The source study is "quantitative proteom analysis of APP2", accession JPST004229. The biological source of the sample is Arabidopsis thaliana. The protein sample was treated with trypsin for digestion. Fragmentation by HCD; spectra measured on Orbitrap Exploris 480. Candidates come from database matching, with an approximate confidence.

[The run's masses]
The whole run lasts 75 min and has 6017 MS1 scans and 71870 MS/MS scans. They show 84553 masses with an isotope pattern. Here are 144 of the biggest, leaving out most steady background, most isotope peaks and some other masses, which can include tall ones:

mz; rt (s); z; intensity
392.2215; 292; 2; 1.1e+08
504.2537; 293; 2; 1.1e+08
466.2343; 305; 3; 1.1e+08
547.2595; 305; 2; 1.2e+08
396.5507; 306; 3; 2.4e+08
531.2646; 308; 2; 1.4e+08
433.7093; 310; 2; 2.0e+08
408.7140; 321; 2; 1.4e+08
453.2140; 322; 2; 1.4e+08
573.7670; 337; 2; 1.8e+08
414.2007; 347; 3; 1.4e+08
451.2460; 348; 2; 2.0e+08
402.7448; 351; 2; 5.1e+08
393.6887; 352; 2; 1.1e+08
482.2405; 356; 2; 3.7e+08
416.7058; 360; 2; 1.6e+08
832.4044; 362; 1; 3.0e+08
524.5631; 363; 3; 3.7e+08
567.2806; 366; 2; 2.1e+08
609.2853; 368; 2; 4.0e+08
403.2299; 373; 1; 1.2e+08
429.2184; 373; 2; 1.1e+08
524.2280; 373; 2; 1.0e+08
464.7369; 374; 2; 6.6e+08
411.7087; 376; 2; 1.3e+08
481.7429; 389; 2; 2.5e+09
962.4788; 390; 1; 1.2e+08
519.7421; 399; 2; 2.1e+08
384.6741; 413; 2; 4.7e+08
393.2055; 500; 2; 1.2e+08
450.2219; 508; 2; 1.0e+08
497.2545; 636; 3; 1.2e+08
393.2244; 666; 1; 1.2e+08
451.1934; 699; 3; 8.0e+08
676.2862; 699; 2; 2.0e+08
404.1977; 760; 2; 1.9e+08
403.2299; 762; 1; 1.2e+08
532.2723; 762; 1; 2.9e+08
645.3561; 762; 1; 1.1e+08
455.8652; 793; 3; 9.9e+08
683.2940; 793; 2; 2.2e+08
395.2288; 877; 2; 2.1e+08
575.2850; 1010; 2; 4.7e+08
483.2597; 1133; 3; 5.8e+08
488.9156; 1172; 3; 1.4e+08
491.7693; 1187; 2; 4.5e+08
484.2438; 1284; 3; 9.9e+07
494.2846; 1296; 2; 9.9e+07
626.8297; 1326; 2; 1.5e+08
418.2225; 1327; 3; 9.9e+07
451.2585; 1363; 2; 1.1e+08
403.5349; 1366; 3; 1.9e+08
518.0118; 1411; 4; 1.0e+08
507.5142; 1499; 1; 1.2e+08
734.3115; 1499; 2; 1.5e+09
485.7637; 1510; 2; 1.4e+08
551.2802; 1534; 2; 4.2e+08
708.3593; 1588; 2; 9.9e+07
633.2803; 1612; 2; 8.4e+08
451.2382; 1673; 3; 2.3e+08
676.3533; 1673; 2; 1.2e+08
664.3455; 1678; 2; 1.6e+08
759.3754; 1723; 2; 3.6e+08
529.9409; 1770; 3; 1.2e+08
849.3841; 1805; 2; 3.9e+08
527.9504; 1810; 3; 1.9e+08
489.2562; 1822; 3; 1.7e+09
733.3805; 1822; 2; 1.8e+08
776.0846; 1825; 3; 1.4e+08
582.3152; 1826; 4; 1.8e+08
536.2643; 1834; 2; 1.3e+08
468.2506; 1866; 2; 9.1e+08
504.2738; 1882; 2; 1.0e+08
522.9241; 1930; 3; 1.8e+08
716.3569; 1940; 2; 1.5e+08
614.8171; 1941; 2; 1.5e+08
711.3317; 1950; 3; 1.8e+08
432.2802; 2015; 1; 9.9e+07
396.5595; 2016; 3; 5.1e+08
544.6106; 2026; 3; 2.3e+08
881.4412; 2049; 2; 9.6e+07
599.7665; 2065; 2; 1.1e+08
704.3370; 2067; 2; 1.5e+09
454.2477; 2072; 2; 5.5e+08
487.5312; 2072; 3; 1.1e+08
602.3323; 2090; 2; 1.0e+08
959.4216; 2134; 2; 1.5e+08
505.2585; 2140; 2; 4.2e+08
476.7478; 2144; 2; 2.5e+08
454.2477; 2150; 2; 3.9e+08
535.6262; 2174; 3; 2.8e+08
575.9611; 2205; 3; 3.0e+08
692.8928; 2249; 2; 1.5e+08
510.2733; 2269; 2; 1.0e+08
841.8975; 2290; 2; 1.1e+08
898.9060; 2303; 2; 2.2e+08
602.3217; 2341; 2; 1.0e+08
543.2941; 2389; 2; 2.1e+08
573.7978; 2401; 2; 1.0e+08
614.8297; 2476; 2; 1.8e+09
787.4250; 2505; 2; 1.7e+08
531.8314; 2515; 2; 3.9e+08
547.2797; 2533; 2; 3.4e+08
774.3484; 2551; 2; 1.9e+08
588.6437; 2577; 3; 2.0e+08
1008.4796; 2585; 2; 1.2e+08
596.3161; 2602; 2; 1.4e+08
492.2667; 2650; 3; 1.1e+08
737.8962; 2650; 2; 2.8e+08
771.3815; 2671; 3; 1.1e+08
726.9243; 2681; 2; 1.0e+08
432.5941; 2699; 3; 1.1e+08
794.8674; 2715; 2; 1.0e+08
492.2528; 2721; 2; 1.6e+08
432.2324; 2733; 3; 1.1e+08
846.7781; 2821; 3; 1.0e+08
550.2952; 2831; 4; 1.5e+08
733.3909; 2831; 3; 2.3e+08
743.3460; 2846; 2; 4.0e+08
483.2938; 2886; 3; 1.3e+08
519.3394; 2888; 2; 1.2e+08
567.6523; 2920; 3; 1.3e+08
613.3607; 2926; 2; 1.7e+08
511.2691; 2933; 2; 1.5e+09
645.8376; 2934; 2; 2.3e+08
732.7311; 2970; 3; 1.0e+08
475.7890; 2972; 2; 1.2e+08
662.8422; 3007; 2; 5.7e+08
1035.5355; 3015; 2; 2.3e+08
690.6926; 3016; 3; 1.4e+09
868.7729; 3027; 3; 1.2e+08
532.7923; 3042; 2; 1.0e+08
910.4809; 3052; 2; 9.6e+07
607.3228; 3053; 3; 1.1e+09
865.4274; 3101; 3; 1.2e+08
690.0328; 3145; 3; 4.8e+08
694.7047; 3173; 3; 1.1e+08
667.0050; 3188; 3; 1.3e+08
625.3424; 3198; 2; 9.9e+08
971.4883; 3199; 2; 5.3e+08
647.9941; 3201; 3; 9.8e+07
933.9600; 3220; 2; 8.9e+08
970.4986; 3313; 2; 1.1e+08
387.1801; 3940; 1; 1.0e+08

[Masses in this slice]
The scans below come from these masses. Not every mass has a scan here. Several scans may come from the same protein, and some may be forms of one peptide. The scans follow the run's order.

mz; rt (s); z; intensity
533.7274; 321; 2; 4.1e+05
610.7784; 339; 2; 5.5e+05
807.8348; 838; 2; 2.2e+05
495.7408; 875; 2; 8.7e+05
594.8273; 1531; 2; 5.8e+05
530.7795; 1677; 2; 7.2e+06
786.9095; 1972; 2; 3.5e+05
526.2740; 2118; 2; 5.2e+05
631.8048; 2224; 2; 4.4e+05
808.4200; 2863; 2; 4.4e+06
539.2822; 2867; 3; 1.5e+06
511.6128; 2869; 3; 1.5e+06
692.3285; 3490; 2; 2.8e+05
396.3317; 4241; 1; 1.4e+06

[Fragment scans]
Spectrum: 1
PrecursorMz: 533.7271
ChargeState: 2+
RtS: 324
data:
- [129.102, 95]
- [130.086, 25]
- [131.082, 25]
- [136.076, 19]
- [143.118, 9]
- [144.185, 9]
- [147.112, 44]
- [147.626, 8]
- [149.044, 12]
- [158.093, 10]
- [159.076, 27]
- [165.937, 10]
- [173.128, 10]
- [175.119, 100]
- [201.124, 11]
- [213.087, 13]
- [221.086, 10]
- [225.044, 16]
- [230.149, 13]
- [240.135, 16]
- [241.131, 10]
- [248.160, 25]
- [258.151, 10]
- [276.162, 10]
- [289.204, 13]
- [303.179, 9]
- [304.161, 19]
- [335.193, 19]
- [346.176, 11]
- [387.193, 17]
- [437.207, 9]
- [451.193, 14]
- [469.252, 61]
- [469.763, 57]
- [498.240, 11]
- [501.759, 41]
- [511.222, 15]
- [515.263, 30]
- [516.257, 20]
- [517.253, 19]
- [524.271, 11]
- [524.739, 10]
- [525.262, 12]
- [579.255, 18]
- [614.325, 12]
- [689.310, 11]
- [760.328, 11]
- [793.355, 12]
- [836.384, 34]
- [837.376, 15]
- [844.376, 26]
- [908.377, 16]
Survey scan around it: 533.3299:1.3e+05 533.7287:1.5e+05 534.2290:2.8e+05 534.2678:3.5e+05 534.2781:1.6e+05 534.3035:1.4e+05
Fragment ions: 175.12 = y1, 159.08 = b2, 844.38 = y7-CH4SO, 131.08 = a2, 579.26 = y4, 908.38 = y7, 451.19 = y3, 793.36 = y6, 614.33 = y5-CH4SO, 158.09 = y1-NH3
Leading candidate: ASDDVQEM[Oxidation]R
Probability: 99%
Next best: none
Source protein: hypothetical protein (AT9943_LOCUS18461, A0A7G2F653)

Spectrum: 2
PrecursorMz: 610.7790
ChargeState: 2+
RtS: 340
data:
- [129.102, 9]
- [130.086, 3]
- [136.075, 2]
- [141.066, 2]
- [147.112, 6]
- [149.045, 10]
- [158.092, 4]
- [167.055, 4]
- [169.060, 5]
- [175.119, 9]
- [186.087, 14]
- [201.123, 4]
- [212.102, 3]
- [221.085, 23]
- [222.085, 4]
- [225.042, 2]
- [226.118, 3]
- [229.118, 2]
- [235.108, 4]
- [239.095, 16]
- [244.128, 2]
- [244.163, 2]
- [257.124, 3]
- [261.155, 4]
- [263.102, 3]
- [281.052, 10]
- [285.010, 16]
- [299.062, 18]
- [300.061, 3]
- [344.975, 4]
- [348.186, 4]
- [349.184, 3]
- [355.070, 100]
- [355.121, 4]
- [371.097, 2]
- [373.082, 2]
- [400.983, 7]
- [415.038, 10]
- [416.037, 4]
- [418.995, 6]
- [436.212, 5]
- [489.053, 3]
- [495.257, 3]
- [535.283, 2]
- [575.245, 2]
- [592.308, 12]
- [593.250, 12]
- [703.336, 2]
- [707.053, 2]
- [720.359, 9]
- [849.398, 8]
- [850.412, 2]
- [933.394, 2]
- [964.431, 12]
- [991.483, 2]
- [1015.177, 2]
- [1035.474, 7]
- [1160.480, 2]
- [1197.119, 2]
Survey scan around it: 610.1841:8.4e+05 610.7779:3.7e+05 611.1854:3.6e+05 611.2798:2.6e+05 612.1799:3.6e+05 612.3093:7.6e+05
Fragment ions: 186.09 = b2, 592.31 = y6, 964.43 = y9, 175.12 = y1, 720.36 = y7, 849.40 = y8, 1035.47 = y10, 436.21 = y4, 169.06 = b2-NH3, 355.12 = b4-NH3, 158.09 = a2, 226.12 = int GVS-H2O, 257.12 = b3, 349.18 = y3, 703.34 = y7-NH3, 244.13 = int GVS, 535.28 = y5
Leading candidate: ANADEQGVSSSR
Probability: 99%
Next best: none
Source protein: ATP-dependent zinc metalloprotease FTSH 2, chloroplastic (FTSH2, O80860)

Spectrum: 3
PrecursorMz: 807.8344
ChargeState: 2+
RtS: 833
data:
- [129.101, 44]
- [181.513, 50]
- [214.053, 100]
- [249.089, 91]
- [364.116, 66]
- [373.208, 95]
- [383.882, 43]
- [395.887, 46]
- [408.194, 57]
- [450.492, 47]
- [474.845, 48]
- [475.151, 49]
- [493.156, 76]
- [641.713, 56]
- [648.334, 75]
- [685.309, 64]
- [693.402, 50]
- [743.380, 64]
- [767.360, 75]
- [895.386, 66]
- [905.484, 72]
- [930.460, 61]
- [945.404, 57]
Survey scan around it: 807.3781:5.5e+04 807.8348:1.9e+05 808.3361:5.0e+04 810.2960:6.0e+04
Fragment ions: 249.09 = b2, 493.16 = b4, 895.39 = y7, 364.12 = b3, 408.19 = y3, 475.15 = b4-H2O, 129.10 = y1-H2O
Leading candidate: TM[Oxidation]DEINEQTENM[Oxidation]K
Probability: 90%
Next best: none
Source protein: Vacuolar protein sorting-associated protein 32 homolog 2 (VPS32.2, Q9SZE4) (or a close relative)

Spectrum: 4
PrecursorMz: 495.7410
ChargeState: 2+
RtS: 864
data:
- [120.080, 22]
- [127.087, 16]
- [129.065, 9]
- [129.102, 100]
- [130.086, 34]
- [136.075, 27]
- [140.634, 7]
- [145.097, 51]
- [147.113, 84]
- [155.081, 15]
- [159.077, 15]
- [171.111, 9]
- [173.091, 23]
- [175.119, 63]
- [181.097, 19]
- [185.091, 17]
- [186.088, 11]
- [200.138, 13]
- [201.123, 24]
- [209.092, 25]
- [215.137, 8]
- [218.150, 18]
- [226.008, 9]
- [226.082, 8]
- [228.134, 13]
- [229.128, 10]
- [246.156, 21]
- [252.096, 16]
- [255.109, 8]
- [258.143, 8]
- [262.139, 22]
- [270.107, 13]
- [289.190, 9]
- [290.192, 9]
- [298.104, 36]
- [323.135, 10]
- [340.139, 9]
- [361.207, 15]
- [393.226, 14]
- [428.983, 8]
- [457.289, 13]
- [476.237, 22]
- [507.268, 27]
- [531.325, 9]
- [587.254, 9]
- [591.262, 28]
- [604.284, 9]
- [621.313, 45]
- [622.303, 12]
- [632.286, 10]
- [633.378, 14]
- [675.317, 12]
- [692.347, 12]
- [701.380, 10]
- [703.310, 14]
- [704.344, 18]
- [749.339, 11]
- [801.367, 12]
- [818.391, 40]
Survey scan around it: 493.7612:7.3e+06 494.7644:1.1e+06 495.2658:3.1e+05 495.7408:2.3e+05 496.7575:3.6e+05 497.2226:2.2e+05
Fragment ions: 129.10 = y1-H2O, 147.11 = y1, 145.10 = a2, 818.39 = y7, 130.09 = y1-NH3, 591.26 = y5, 173.09 = b2, 262.14 = y2, 476.24 = y4, 704.34 = y6, 361.21 = y3, 155.08 = b2-H2O, 270.11 = b3-NH3, 801.37 = y7-NH3
Leading candidate: ATNIDDVDK
Probability: 99%
Next best: none
Source protein: Vacuolar protein sorting-associated protein 32 homolog 2 (VPS32.2, Q9SZE4) (or a close relative)

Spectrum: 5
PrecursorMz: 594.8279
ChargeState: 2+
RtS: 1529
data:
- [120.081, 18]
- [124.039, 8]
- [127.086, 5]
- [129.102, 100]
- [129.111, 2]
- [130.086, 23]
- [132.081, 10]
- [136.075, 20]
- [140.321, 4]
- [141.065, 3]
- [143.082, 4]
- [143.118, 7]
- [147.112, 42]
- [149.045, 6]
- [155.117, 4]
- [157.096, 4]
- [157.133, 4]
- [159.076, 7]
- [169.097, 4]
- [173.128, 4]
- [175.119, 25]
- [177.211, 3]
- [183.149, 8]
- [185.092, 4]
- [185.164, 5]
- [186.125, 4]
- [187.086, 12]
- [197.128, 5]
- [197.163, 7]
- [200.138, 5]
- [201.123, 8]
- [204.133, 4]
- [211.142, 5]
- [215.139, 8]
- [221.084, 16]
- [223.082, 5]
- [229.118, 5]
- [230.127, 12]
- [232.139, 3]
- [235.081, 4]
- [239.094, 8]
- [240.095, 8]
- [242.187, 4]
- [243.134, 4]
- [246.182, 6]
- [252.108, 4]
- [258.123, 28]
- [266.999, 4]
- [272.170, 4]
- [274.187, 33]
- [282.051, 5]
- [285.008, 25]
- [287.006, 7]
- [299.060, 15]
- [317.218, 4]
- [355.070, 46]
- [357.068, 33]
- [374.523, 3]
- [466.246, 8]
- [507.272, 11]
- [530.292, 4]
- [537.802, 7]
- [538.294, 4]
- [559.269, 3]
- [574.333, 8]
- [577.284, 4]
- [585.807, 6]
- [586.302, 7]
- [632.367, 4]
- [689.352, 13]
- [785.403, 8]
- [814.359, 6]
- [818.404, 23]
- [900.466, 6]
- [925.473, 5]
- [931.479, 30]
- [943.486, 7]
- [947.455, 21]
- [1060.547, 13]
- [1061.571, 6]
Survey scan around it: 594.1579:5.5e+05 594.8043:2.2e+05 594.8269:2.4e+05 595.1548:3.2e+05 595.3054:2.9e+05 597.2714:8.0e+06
Fragment ions: 129.10 = y1-H2O, 147.11 = y1, 130.09 = y1-NH3, 947.46 = y9, 1060.55 = y10, 785.40 = b7, 943.49 = b9, 246.18 = y2, 925.47 = b9-H2O, 317.22 = y3, 632.37 = y6, 242.19 = b2
Leading candidate: KLAEDIDSAVK
Probability: 99%
Next best: none
Source protein: ATP-dependent zinc metalloprotease FTSH 2, chloroplastic (FTSH2, O80860)

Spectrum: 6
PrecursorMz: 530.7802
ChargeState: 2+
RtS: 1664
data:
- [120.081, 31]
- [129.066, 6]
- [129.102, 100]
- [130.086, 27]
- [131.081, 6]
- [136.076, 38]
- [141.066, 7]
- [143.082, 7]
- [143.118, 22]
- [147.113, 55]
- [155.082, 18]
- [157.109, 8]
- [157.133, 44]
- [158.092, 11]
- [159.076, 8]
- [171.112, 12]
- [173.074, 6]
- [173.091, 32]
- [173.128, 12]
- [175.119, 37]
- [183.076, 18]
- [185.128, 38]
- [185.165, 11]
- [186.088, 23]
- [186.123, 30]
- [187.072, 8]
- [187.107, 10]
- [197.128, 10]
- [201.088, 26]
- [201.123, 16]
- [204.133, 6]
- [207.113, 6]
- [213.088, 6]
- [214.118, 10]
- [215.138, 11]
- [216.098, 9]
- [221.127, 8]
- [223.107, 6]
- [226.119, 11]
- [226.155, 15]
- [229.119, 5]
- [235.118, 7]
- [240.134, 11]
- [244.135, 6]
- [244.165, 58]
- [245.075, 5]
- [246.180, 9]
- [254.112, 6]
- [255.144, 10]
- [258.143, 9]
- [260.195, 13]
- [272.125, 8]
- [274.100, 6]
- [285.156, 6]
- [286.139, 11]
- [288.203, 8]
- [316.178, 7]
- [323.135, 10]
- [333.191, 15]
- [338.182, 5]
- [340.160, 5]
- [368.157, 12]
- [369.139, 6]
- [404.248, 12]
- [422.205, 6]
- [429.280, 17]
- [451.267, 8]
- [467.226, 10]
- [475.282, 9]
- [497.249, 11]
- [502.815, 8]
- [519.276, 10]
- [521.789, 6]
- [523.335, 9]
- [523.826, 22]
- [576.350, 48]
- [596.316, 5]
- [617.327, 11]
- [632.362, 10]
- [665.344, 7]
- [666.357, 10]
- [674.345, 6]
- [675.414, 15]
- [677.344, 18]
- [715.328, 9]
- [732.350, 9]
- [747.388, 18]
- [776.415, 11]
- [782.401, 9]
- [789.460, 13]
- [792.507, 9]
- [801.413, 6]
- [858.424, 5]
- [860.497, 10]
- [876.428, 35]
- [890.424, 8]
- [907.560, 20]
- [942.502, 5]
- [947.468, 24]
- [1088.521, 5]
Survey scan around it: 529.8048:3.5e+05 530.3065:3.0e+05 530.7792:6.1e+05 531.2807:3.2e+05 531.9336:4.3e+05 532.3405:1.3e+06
Relative to scan 5, this peptide measures about 128.10 Da lighter. The peaks in common include that scan's y1, y2, y6 and y9.
Fragment ions: 129.10 = y1-H2O, 147.11 = y1, 157.13 = a2, 185.13 = b2, 876.43 = y8, 130.09 = y1-NH3, 947.47 = y9, 747.39 = y7, 404.25 = y4, 632.36 = y6, 519.28 = y5, 246.18 = y2, 858.42 = y8-H2O
Leading candidate: LAEDIDSAVK
Probability: 99%
Next best: none
Source protein: ATP-dependent zinc metalloprotease FTSH 2, chloroplastic (FTSH2, O80860)
Further peaks fit a co-eluting peptide: GLSADAIEER (2+), giving 171.11 = b2, 175.12 = y1, 258.14 = b3, 617.33 = y5, 732.35 = y6, 890.42 = y8

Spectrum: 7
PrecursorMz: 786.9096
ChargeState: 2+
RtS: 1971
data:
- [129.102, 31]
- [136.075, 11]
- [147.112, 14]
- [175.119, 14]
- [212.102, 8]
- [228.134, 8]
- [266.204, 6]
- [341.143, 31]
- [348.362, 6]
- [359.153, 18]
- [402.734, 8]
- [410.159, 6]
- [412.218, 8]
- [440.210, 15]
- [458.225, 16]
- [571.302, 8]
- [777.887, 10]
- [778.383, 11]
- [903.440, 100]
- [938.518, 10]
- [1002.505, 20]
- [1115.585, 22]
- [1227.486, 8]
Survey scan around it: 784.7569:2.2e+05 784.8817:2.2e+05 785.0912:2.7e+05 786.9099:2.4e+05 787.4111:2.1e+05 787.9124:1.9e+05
Fragment ions: 903.44 = y8, 341.14 = b3-H2O, 129.10 = y1-H2O, 1115.59 = y10, 1002.51 = y9, 359.15 = b3, 458.23 = b4, 440.21 = b4-H2O, 147.11 = y1, 778.38 = prec-NH3++, 777.89 = prec-H2O++, 571.30 = b5, 228.13 = int QV, 212.10 = int PN
Leading candidate: ETQVLVPNSETVEK
Probability: 90%
Next best: none
Source protein: hypothetical protein (AT9943_LOCUS8805, A0A7G2EEL2)

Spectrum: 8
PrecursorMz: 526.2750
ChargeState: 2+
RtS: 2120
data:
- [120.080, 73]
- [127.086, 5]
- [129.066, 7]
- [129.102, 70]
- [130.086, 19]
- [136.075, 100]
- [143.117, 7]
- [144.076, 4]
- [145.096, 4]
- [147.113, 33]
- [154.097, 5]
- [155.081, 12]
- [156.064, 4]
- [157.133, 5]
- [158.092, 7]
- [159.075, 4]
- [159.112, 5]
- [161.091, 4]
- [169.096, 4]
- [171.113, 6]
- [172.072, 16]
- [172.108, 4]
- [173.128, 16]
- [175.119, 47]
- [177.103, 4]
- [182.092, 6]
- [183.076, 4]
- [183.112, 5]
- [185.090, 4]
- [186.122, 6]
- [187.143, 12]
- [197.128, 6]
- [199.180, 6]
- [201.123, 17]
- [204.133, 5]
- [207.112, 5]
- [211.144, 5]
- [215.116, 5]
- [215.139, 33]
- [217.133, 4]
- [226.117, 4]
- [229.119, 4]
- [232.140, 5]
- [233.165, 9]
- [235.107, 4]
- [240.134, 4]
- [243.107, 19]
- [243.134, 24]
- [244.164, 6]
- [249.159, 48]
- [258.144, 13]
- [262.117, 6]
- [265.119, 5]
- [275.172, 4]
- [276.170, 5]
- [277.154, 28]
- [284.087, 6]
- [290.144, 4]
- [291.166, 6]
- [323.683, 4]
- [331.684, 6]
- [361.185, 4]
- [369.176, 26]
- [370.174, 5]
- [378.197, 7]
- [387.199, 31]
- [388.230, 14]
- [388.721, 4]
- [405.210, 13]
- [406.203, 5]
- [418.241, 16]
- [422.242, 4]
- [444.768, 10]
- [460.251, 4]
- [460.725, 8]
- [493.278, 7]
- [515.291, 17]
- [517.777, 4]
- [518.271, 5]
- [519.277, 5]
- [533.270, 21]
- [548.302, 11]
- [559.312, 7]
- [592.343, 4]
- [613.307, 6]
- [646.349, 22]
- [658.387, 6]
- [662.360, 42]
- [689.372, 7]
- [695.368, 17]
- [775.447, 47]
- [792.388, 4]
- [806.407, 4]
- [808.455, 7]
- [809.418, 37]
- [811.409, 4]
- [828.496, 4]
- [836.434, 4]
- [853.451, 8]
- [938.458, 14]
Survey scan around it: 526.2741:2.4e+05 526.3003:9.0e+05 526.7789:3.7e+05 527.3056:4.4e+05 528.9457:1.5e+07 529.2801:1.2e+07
Fragment ions: 136.08 = imm. Y, 175.12 = y1, 809.42 = y6, 215.14 = a2, 243.13 = b2, 646.35 = y5, 533.27 = y4, 418.24 = y3, 938.46 = y7, 405.21 = y6++, 460.73 = y7-H2O++, 378.20 = a3, 158.09 = y1-NH3, 406.20 = b3, 519.28 = b4, 290.14 = y2, 792.39 = y6-NH3, 323.68 = y5++
Leading candidate: LEYLDKDR
Probability: 99%
Next best: none
Source protein: ATP-dependent zinc metalloprotease FTSH 2, chloroplastic (FTSH2, O80860)

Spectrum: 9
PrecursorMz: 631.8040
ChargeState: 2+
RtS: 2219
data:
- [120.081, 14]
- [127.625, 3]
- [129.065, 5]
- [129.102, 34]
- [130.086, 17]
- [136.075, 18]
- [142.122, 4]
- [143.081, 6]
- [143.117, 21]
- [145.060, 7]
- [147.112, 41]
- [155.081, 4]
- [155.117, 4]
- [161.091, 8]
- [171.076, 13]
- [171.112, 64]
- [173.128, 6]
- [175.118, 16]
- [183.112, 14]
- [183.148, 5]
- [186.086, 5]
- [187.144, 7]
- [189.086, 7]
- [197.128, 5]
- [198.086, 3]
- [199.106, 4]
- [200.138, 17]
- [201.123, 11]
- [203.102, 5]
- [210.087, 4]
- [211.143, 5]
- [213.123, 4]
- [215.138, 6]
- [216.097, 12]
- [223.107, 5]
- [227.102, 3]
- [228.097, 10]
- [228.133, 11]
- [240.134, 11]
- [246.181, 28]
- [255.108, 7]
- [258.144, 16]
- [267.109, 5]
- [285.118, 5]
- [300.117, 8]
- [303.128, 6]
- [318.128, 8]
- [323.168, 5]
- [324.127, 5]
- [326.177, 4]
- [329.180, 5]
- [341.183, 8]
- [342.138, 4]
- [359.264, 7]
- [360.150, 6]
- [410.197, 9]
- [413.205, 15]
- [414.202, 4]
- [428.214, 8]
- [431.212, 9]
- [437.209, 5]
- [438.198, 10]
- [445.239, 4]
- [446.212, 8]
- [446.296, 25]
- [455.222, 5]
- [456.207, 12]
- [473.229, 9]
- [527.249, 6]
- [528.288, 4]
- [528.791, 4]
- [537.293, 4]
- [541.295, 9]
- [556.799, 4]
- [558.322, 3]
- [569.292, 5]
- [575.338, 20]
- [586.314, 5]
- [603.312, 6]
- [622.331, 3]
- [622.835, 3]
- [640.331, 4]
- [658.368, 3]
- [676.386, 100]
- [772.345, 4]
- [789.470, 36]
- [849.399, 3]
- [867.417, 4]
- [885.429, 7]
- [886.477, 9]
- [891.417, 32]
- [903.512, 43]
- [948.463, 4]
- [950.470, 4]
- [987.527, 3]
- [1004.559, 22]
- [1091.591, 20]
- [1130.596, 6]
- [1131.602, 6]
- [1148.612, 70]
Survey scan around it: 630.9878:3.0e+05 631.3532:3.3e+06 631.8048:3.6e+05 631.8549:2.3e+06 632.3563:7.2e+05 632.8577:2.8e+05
Fragment ions: 891.42 = y7, 175.12 = y1, 120.08 = imm. F, 446.21 = y7++, 255.11 = b4-H2O, 129.07 = b2, 186.09 = b3, 437.21 = y3
Leading candidate: GAGSVPEEVFDR
Probability: 90%
Next best: none
Source protein: hypothetical protein (AT9943_LOCUS8805, A0A7G2EEL2)
Further peaks fit a co-eluting peptide: IGSTNITESIVK (2+), giving 147.11 = y1, 171.11 = b2, 246.18 = y2, 258.14 = b3, 359.26 = y3, 446.30 = y4, 575.34 = y5, 586.31 = b6, 676.39 = y6, 789.47 = y7, 903.51 = y8, 1004.56 = y9, 1091.59 = y10, 1148.61 = y11

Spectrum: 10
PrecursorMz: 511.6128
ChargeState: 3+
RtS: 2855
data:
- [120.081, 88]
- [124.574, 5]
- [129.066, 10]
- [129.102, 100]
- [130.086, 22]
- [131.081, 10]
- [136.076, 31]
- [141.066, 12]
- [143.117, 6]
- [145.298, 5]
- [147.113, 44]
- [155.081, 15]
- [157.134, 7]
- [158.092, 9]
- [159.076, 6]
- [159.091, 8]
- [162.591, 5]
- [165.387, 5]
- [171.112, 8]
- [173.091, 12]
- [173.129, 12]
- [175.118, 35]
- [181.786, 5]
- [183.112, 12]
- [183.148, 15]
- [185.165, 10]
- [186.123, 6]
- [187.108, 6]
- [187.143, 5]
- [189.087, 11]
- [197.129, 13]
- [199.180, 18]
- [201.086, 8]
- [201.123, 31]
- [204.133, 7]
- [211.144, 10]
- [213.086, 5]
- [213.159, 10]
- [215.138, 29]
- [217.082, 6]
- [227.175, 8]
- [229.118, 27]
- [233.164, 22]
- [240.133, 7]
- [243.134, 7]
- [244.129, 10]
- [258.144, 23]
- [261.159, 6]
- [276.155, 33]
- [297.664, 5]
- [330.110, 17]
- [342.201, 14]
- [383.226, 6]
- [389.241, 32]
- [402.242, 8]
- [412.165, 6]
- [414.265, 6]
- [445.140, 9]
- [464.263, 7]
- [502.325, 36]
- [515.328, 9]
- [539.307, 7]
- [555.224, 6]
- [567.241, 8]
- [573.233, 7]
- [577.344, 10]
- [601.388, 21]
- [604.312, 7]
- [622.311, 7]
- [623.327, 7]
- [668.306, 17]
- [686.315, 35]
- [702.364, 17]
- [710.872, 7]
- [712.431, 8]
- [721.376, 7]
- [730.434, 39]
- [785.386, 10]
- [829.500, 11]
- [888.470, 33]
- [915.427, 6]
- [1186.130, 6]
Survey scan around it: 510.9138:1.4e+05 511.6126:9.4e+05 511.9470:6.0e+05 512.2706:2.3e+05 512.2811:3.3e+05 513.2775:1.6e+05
Fragment ions: 129.10 = y1-H2O, 147.11 = y1, 730.43 = y6, 502.33 = y4, 686.32 = b6-H2O, 276.16 = y2, 389.24 = y3, 258.14 = y2-H2O, 130.09 = y1-NH3, 601.39 = y5, 330.11 = b3-H2O, 342.20 = int LVE, 173.09 = a2, 829.50 = y7, 785.39 = b7-H2O, 445.14 = b4-H2O, 712.43 = y6-H2O, 201.09 = b2, 573.23 = b5-H2O, 915.43 = b8-NH3
Leading candidate: EAM[Oxidation]DKLVEVLLEK
Probability: 99%
Next best: none
Source protein: ATP-dependent zinc metalloprotease FTSH 2, chloroplastic (FTSH2, O80860)

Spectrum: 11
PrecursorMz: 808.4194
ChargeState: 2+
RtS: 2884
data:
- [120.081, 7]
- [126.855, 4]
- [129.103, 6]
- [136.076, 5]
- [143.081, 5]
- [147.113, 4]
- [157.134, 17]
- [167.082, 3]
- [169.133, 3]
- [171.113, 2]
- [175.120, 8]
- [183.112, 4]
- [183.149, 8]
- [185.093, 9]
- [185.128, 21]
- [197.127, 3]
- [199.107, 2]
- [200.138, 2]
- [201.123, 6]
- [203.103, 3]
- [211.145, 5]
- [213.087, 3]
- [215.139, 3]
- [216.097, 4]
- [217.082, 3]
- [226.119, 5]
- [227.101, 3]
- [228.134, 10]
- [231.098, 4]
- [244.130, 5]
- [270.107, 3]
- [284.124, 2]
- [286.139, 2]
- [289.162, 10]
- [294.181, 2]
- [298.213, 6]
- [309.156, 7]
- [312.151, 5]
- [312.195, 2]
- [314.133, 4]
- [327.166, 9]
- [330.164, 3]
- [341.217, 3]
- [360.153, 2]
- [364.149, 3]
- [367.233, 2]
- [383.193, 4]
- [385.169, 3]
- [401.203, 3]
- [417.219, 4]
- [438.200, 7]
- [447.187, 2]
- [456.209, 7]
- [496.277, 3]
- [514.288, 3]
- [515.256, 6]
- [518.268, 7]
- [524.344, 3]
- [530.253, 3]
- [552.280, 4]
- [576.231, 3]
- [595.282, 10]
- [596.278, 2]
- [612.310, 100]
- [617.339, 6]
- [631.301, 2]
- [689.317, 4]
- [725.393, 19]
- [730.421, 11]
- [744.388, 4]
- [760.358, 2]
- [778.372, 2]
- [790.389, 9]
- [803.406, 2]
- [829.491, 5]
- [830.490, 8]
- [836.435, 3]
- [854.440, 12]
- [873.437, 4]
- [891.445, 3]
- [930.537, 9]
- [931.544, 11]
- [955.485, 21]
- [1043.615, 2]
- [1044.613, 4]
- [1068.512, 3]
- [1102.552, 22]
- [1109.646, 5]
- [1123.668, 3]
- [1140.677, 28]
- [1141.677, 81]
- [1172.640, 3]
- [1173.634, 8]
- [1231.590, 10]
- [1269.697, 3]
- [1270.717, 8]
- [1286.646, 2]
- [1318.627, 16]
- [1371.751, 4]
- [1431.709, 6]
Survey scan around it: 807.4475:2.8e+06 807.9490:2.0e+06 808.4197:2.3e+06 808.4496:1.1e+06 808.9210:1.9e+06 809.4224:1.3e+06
Fragment ions: 612.31 = y5, 1102.55 = y9, 955.49 = y8, 185.13 = b2, 725.39 = y6, 157.13 = a2, 1318.63 = y11, 854.44 = y7, 595.28 = y5-NH3, 289.16 = y2, 1231.59 = y10, 175.12 = y1, 183.15 = int IP-CO, 438.20 = int PPEN, 120.08 = imm. F, 1431.71 = y12, 515.26 = y4, 201.12 = int LS, 298.21 = b3, 211.15 = int IP, 744.39 = b7-H2O, 231.10 = int TE, 873.44 = b8-H2O, 183.11 = int LS-H2O, 217.08 = int SE, 514.29 = b5, 364.15 = int SEF, 203.10 = int TE-CO, 213.09 = int TE-H2O, 496.28 = b5-H2O, 330.16 = int LSE, 891.45 = b8, 227.10 = int PE, 199.11 = int PE-CO, 367.23 = b4-H2O
Leading candidate: AILSEFTEIPPENR
Probability: 99%
Next best: none
Source protein: ATP-dependent zinc metalloprotease FTSH 2, chloroplastic (FTSH2, O80860) (or a close relative)

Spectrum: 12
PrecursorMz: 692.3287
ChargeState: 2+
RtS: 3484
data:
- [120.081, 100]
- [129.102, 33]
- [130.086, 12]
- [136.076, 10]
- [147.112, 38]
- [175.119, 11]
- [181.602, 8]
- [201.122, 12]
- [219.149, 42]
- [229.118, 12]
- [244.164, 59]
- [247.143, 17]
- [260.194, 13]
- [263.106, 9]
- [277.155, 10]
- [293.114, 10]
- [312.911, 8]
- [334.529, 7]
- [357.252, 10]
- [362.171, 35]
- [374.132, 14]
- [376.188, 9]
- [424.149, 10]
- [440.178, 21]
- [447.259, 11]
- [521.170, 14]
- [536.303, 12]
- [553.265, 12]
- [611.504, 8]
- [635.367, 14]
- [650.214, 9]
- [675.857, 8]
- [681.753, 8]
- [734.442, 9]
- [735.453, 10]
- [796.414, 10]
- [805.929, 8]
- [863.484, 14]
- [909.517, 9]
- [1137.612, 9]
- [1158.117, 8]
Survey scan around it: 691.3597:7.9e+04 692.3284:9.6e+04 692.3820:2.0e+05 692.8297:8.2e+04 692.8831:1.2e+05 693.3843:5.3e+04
Fragment ions: 120.08 = imm. F, 147.11 = y1, 129.10 = y1-H2O, 374.13 = b3, 635.37 = y5, 521.17 = b4, 863.48 = y7, 260.19 = y2, 536.30 = y4, 130.09 = y1-NH3, 424.15 = int FM[Oxidation]E, 376.19 = int VEF, 734.44 = y6, 650.21 = b5
Leading candidate: [Gln->pyro-Glu]-QDFM[Oxidation]EVVEFLK
Probability: 99%
Next best: none
Source protein: ATP-dependent zinc metalloprotease FTSH 2, chloroplastic (FTSH2, O80860) (or a close relative)

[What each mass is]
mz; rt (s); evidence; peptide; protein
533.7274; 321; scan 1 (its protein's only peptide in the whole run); ASDDVQEM[Oxidation]R; hypothetical protein (A0A7G2F653) (rests on one peptide)
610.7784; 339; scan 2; ANADEQGVSSSR; FTSH2
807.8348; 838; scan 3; TM[Oxidation]DEINEQTENM[Oxidation]K; VPS32.2 (or a close relative)
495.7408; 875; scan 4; ATNIDDVDK; VPS32.2 (or a close relative)
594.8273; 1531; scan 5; KLAEDIDSAVK; FTSH2
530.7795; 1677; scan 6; LAEDIDSAVK; FTSH2
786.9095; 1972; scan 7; ETQVLVPNSETVEK; hypothetical protein (A0A7G2EEL2)
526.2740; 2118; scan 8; LEYLDKDR; FTSH2
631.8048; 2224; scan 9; GAGSVPEEVFDR; hypothetical protein (A0A7G2EEL2)
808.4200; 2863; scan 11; AILSEFTEIPPENR; FTSH2 (or a close relative)
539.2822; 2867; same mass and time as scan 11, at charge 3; AILSEFTEIPPENR; FTSH2 (or a close relative)
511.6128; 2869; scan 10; EAM[Oxidation]DKLVEVLLEK; FTSH2
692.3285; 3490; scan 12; [Gln->pyro-Glu]-QDFM[Oxidation]EVVEFLK; FTSH2 (or a close relative)
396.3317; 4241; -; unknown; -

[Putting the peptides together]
- Scans 2, 5, 6, 8, 10, 11 and 12: 7 peptides of ATP-dependent zinc metalloprotease FTSH 2, chloroplastic (FTSH2, O80860). These scans cover residues 80-91, 98-105, 237-247, 613-623, 642-654 and 664-677 of its 695 residues. 2 of the peptides could also come from a close relative.
- Scans 3 and 4: 2 peptides of Vacuolar protein sorting-associated protein 32 homolog 2 (VPS32.2, Q9SZE4). These scans cover residues 116-137 of its 219 residues. Each could also come from a close relative.
- Scans 7 and 9: 2 peptides of hypothetical protein (AT9943_LOCUS8805, A0A7G2EEL2). These scans cover residues 187-200 and 305-316 of its 419 residues.